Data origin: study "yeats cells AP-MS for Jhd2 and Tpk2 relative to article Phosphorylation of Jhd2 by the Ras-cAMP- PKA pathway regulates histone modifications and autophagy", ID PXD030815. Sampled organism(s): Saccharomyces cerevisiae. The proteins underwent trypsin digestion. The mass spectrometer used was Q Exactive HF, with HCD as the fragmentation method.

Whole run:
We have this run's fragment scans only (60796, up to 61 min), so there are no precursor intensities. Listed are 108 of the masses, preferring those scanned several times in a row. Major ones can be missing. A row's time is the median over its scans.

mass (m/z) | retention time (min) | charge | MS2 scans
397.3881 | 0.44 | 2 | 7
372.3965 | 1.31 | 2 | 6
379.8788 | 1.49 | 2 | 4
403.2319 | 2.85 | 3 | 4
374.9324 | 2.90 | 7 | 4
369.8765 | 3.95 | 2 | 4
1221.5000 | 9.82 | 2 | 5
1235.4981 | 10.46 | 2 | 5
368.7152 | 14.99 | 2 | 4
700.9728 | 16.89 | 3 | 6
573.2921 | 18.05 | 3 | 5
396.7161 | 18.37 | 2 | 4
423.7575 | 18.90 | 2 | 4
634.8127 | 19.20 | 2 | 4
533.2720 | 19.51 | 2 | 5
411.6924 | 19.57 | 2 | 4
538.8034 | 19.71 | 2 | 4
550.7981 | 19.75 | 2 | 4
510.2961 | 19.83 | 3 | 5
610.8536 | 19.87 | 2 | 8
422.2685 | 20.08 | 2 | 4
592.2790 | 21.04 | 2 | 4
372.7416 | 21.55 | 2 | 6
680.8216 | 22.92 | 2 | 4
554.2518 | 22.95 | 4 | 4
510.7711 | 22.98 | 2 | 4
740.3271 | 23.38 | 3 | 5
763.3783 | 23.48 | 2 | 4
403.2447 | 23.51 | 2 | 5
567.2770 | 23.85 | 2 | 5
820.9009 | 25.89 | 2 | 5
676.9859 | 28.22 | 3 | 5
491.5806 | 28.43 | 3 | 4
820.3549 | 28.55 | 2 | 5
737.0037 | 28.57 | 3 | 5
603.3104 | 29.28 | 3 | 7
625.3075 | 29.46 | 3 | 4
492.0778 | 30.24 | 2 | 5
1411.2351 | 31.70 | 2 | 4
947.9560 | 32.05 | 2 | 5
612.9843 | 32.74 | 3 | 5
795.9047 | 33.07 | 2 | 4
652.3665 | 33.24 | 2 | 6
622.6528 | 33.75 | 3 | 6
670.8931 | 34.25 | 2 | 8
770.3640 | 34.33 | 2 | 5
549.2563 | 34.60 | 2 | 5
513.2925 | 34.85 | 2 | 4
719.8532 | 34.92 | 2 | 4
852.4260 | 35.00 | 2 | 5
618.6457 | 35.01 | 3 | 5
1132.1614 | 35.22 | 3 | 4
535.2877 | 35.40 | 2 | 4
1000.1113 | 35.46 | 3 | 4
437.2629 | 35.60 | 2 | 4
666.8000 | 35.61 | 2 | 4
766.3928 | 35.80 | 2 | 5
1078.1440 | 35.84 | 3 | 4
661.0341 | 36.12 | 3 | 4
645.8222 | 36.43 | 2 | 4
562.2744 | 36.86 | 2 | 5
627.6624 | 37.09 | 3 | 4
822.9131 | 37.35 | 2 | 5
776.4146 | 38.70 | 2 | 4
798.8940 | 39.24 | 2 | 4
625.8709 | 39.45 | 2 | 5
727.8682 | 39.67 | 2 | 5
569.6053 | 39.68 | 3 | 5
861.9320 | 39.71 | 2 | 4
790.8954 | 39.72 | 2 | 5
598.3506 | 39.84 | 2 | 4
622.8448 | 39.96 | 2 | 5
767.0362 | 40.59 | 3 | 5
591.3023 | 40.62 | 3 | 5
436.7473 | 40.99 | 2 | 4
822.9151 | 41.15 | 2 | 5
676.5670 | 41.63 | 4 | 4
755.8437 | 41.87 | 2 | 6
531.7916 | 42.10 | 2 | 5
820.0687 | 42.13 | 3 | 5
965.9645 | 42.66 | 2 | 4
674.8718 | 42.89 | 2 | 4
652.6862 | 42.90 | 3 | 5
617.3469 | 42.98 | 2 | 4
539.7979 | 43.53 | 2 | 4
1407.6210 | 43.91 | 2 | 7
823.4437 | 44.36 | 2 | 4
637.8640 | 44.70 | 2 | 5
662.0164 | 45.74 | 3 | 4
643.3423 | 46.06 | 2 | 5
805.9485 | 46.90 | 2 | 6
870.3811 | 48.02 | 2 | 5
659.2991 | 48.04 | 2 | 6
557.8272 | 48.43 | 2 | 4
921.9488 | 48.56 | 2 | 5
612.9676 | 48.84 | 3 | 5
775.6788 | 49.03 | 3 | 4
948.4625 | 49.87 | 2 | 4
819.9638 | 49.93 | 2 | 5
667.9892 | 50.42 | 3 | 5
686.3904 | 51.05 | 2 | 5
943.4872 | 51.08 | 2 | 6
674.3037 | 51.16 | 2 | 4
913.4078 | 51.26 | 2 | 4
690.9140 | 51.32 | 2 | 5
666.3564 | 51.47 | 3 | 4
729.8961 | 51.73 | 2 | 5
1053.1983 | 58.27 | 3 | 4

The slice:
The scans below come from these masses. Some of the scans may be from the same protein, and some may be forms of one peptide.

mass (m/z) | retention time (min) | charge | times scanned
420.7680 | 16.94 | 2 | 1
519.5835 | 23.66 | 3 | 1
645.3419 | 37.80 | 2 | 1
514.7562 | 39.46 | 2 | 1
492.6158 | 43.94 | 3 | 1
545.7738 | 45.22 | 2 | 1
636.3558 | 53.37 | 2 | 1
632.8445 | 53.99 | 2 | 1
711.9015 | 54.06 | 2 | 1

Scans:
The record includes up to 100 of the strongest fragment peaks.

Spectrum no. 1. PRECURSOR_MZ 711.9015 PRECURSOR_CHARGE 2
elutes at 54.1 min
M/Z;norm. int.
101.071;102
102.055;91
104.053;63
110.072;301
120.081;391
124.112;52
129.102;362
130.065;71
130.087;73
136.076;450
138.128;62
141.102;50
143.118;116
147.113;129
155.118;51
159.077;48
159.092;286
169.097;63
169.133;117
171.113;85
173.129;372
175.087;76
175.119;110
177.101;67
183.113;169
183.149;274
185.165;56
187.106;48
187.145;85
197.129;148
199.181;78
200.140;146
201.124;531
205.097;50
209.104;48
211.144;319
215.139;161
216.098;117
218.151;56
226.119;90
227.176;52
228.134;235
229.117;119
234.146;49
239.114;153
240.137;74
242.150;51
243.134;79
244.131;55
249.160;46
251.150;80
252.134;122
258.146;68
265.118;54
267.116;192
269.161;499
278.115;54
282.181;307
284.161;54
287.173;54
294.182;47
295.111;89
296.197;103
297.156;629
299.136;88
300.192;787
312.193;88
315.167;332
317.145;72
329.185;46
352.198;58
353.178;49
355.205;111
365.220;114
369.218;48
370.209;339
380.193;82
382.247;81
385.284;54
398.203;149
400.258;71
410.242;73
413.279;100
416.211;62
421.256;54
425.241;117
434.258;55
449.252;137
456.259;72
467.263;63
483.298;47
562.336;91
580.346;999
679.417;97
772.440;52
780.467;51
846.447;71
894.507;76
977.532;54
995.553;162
Likeliest peptide: GGISITNTVPLTHL
Reliability: 0.99
Source protein: Ribosome-interacting GTPase 1 (RBG1, P39729)
Peaks accounted for: 269.16 [y(2) +HL], 370.21 [y(3) +T], 483.30 [y(4) +L], 580.35 [y(5) +P], 679.42 [y(6) +V], 780.47 [y(7) +T], 894.51 [y(8) +N], 995.55 [y(9) +T], 228.13 [b(3) +GGI], 315.17 [b(4) +S], 251.15 [y(2)-18], 352.20 [y(3)-18], 562.34 [y(5)-18], 297.16 [b(4)-18], 410.24 [b(5)-18], 200.14 [a(3)], 287.17 [a(4)], 240.14 [internal-GIS-18], 258.15 [internal-GIS], 294.18 [internal-PLT-18], 299.14 [internal-TNT-18], 312.19 [internal-PLT], 317.15 [internal-TNT], 329.19 [internal-ITN], 449.25 [internal-PLTH], 110.07 [imm H]

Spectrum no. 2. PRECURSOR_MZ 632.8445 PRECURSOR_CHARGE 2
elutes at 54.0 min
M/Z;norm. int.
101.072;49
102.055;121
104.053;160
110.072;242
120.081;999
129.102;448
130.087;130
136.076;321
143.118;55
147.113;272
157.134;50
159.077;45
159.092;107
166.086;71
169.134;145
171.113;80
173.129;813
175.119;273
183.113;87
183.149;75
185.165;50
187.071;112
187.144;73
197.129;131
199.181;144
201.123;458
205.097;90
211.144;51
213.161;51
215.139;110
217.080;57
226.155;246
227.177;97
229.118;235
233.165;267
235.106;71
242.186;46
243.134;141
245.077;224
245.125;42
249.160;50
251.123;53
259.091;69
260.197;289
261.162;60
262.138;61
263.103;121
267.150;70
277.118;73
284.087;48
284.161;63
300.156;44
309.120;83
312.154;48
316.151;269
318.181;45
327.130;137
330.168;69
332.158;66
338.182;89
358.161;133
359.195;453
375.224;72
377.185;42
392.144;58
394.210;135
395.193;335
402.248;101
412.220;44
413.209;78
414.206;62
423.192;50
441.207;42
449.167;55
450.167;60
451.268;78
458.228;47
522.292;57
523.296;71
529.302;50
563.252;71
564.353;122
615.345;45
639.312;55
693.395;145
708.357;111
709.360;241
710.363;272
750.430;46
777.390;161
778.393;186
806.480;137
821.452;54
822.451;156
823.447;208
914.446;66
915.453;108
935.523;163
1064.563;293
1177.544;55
Likeliest peptide: SIEELELLYR
Reliability: 0.99
Source protein: Ribosome-interacting GTPase 1 (RBG1, P39729)
Peaks accounted for: 175.12 [y(1) +R], 338.18 [y(2) +Y], 451.27 [y(3) +L], 564.35 [y(4) +L], 693.40 [y(5) +E], 806.48 [y(6) +L], 935.52 [y(7) +E], 1064.56 [y(8) +E], 201.12 [b(2) +SI], 330.17 [b(3) +E], 183.11 [b(2)-18], 312.15 [b(3)-18], 173.13 [a(2)], 102.06 [imm E], 136.08 [imm Y]

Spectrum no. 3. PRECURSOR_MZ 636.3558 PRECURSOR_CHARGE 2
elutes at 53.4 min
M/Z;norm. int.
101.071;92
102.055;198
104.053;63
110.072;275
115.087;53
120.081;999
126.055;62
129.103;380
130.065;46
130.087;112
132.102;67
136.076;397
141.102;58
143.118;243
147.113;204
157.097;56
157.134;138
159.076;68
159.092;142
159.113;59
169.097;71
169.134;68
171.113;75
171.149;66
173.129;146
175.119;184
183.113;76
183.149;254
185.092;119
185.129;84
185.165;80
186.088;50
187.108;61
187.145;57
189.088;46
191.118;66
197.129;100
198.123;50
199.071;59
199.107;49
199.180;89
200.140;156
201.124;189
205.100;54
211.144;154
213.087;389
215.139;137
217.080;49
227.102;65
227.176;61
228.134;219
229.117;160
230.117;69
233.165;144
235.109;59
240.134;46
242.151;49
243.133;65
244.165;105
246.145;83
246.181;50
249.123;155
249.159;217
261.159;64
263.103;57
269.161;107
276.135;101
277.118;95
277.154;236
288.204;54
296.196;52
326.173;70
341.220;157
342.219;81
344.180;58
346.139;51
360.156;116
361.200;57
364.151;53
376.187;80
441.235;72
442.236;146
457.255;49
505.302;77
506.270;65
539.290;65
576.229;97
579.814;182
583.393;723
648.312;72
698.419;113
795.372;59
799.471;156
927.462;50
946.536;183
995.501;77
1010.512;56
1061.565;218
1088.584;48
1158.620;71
Likeliest peptide: IPDFTDPVVLR
Reliability: 0.99
Source protein: Ribosome-interacting GTPase 1 (RBG1, P39729)
Peaks accounted for: 175.12 [y(1) +R], 288.20 [y(2) +L], 583.39 [y(5) +PVV], 698.42 [y(6) +D], 799.47 [y(7) +T], 946.54 [y(8) +F], 1061.57 [y(9) +D], 1158.62 [y(10) +P], 579.81 [y(10)^2], 211.14 [b(2) +IP], 326.17 [b(3) +D], 183.15 [a(2)], 296.20 [internal-PVV], 346.14 [internal-DFT-18], 360.16 [internal-PDF], 364.15 [internal-DFT], 576.23 [internal-PDFTD], 120.08 [imm F]

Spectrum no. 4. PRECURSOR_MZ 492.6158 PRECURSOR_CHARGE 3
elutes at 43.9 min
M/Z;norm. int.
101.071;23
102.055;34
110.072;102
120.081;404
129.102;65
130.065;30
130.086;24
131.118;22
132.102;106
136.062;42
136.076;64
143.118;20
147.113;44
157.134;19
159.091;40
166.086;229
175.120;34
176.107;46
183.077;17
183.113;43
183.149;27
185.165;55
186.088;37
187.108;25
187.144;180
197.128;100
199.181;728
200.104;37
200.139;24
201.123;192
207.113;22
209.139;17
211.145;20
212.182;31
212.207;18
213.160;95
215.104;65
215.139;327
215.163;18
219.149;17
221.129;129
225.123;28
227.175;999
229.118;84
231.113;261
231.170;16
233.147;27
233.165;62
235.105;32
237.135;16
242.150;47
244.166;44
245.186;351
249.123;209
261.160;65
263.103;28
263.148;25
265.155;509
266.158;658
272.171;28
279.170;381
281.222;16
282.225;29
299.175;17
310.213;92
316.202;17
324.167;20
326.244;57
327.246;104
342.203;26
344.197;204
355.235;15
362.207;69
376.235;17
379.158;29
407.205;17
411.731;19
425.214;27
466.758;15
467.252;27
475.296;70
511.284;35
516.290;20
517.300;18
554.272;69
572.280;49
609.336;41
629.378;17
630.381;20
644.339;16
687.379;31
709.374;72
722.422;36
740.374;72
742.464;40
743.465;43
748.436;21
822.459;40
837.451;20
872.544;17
Likeliest peptide: LDLLAQLGGHSVPR
Reliability: 0.90
Source protein: Fumarate reductase 2 (OSM1, P21375)
Peaks accounted for: 175.12 [y(1) +R], 272.17 [y(2) +P], 709.37 [y(7)], 822.46 [y(8) +L], 411.73 [y(8)^2], 511.28 [y(10)^2 +AQ], 229.12 [b(2) +LD], 342.20 [b(3) +L], 221.13 [y(4)-17^2], 466.76 [y(9)-18^2], 467.25 [y(9)-17^2], 201.12 [a(2)], 101.07 [imm Q], 110.07 [imm H]

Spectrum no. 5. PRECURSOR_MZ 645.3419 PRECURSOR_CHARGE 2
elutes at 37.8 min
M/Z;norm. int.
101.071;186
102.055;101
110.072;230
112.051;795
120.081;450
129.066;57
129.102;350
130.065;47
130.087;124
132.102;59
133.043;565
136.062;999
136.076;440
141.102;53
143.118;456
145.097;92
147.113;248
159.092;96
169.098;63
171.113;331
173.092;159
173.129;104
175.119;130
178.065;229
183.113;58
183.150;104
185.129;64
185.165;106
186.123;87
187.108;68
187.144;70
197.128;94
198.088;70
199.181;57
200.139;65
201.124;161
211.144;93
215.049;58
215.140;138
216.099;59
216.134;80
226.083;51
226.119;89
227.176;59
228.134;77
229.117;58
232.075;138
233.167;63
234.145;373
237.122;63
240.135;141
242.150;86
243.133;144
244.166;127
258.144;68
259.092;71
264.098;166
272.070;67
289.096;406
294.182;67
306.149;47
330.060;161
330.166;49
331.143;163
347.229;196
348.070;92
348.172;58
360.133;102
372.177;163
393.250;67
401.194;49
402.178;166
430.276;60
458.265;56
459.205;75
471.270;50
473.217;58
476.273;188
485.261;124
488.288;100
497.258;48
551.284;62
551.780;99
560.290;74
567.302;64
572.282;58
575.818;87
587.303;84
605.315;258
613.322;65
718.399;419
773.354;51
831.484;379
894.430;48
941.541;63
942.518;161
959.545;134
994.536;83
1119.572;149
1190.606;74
Likeliest peptide: VAC(+57.02)QLLEEISK
Reliability: 0.99
Source protein: rRNA processing protein RCL1 (RCL1, Q08096)
Peaks accounted for: 147.11 [y(1) +K], 234.15 [y(2) +S], 347.23 [y(3) +I], 476.27 [y(4) +E], 605.32 [y(5) +E], 718.40 [y(6) +L], 831.48 [y(7) +L], 959.55 [y(8) +Q], 1119.57 [y(9) +C(+57.02)], 560.29 [y(9)^2], 1190.61 [y(10) +A], 171.11 [b(2) +VA], 331.14 [b(3) +C(+57.02)], 459.21 [b(4) +Q], 572.28 [b(5) +L], 129.10 [y(1)-18], 130.09 [y(1)-17], 216.13 [y(2)-18], 458.27 [y(4)-18], 587.30 [y(5)-18], 941.54 [y(8)-18], 942.52 [y(8)-17], 471.27 [y(8)-18^2], 551.28 [y(9)-18^2], 551.78 [y(9)-17^2], 143.12 [a(2)], 330.17 [internal-EIS], 360.13 [internal-AC(+57.02)Q], 372.18 [internal-LEE], 402.18 [internal-C(+57.02)QL], 473.22 [internal-AC(+57.02)QL], 485.26 [internal-LLEE], 101.07 [imm Q], 102.06 [imm E], 133.04 [imm C(cam)]

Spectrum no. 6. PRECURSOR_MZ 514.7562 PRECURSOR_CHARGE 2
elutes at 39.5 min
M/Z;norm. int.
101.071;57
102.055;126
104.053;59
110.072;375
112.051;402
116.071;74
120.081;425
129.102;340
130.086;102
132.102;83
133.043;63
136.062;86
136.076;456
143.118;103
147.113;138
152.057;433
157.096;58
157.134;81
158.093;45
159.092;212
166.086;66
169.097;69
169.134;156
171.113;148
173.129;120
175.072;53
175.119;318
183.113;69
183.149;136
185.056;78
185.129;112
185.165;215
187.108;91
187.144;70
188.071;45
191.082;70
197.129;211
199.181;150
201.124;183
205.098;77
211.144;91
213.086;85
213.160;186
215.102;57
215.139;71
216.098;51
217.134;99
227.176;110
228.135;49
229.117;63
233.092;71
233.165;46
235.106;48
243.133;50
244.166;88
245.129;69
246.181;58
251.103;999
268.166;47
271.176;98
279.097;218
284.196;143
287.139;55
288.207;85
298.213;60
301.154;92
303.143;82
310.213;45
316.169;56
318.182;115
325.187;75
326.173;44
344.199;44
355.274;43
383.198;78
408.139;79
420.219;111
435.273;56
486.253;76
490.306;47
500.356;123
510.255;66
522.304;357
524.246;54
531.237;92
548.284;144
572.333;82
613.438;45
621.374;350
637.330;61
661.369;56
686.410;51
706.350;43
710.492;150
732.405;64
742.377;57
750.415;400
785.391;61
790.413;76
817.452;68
Likeliest peptide: DYEVSFLR
Reliability: 0.99
Source protein: rRNA processing protein RCL1 (RCL1, Q08096)
Peaks accounted for: 175.12 [y(1) +R], 288.21 [y(2) +L], 435.27 [y(3) +F], 522.30 [y(4) +S], 621.37 [y(5) +V], 750.42 [y(6) +E], 279.10 [b(2) +DY], 408.14 [b(3) +E], 158.09 [y(1)-17], 271.18 [y(2)-17], 732.41 [y(6)-18], 251.10 [a(2)], 102.06 [imm E], 120.08 [imm F], 136.08 [imm Y]

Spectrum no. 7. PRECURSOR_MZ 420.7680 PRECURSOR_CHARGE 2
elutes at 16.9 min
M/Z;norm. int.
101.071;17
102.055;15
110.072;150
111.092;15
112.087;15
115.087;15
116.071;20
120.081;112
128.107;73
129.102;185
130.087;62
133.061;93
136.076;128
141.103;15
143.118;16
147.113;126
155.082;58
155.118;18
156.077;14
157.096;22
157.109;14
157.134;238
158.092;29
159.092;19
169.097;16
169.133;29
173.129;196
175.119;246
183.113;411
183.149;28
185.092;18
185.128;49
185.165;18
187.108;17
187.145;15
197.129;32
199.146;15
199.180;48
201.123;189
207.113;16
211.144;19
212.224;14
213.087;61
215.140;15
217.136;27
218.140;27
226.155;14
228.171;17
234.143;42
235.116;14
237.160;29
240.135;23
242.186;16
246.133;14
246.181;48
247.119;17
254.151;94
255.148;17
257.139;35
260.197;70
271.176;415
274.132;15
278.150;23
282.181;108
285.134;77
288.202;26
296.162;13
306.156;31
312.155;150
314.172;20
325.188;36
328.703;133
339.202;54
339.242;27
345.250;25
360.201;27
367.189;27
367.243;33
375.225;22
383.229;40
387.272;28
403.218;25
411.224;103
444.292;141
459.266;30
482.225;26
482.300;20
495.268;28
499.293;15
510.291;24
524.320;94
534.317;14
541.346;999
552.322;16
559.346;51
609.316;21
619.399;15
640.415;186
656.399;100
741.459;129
Likeliest peptide: VTVPGVIR
Reliability: 0.99
Source protein: Ribosome-interacting GTPase 1 (RBG1, P39729)
Peaks accounted for: 175.12 [y(1) +R], 288.20 [y(2) +I], 387.27 [y(3) +V], 444.29 [y(4) +G], 541.35 [y(5) +P], 271.18 [y(5)^2], 640.42 [y(6) +V], 741.46 [y(7) +T], 201.12 [b(2) +VT], 157.11 [y(1)-18], 158.09 [y(1)-17], 524.32 [y(5)-17], 183.11 [b(2)-18], 282.18 [b(3)-18], 173.13 [a(2)], 129.10 [internal-GV-28], 155.08 [internal-PG], 157.10 [internal-GV], 169.13 [internal-VP-28], 197.13 [internal-VP], 254.15 [internal-VPG], 112.09 [imm R-17]

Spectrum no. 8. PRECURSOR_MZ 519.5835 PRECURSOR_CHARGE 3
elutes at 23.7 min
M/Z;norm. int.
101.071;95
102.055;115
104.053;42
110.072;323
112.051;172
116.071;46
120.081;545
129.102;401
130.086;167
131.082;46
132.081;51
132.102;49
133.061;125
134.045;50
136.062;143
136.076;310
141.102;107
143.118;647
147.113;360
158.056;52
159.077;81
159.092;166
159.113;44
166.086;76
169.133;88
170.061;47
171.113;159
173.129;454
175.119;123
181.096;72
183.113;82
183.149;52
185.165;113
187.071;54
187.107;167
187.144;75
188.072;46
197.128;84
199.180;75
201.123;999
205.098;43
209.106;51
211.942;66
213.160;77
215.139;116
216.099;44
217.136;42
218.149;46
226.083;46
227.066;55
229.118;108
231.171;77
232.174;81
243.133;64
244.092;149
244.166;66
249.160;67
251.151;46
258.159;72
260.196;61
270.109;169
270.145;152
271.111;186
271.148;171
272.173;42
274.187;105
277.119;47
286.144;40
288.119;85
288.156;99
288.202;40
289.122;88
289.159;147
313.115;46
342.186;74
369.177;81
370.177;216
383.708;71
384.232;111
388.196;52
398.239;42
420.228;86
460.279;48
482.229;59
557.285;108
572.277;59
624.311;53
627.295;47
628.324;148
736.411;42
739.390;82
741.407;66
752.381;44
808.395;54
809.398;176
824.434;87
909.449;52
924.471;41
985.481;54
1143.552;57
Likeliest peptide: GLDQSADEIAHC(+57.02)LK
Reliability: 0.99
Source protein: Phenylalanine--tRNA ligase beta subunit (FRS1, P15624)
Peaks accounted for: 147.11 [y(1) +K], 260.20 [y(2) +L], 420.23 [y(3) +C(+57.02)], 557.29 [y(4) +H], 628.32 [y(5) +A], 741.41 [y(6) +I], 985.48 [y(8) +DE], 1143.55 [y(10) +SA], 171.11 [b(2) +GL], 286.14 [b(3) +D], 572.28 [b(6) +QSA], 129.10 [y(1)-18], 130.09 [y(1)-17], 627.30 [y(11)-18^2], 143.12 [a(2)], 101.07 [imm Q], 102.06 [imm E], 110.07 [imm H]

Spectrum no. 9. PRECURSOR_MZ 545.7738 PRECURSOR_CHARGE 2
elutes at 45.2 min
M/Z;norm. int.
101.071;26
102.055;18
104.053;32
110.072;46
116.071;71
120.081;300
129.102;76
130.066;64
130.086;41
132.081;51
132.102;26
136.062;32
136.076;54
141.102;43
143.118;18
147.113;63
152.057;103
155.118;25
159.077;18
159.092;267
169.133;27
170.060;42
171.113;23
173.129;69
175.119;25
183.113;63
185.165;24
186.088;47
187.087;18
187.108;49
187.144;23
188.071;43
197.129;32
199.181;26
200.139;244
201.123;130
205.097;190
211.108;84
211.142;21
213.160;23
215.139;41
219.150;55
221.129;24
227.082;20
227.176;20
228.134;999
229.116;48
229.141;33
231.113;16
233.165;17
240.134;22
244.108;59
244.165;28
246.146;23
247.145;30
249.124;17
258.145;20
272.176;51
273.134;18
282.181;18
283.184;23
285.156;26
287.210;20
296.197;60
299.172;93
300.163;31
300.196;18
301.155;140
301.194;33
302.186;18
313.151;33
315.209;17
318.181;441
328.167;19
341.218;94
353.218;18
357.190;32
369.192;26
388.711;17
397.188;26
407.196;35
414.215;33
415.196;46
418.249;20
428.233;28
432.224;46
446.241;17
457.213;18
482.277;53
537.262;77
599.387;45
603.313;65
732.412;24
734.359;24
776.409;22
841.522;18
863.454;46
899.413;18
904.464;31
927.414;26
Likeliest peptide: WGLMPVMEK
Reliability: 0.90
Source protein: rRNA processing protein RCL1 (RCL1, Q08096)
Peaks accounted for: 147.11 [y(1) +K], 407.20 [y(3) +ME], 603.31 [y(5) +PV], 734.36 [y(6) +M], 904.46 [y(8) +GL], 244.11 [b(2) +WG], 357.19 [b(3) +L], 129.10 [y(1)-18], 130.09 [y(1)-17], 258.15 [y(2)-18], 537.26 [precursor-17^2], 102.06 [imm E], 104.05 [imm M], 159.09 [imm W]

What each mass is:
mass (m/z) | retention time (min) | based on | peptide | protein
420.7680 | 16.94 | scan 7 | VTVPGVIR | RBG1
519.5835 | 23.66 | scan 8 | GLDQSADEIAHC(+57.02)LK | FRS1
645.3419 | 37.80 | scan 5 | VAC(+57.02)QLLEEISK | RCL1
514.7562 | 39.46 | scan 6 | DYEVSFLR | RCL1
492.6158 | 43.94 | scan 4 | LDLLAQLGGHSVPR | OSM1
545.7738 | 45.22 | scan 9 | WGLMPVMEK | RCL1
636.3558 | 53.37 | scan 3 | IPDFTDPVVLR | RBG1
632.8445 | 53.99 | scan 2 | SIEELELLYR | RBG1
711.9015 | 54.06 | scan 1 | GGISITNTVPLTHL | RBG1

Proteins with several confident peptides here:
- Scans 1, 2, 3 and 7: 4 peptides of Ribosome-interacting GTPase 1 (RBG1, P39729). These scans cover residues 101-108, 188-201, 256-265 and 304-314 of its 369 residues.
- Scans 5, 6 and 9: 3 peptides of rRNA processing protein RCL1 (RCL1, Q08096). These scans cover residues 47-54, 135-143 and 275-285 of its 367 residues.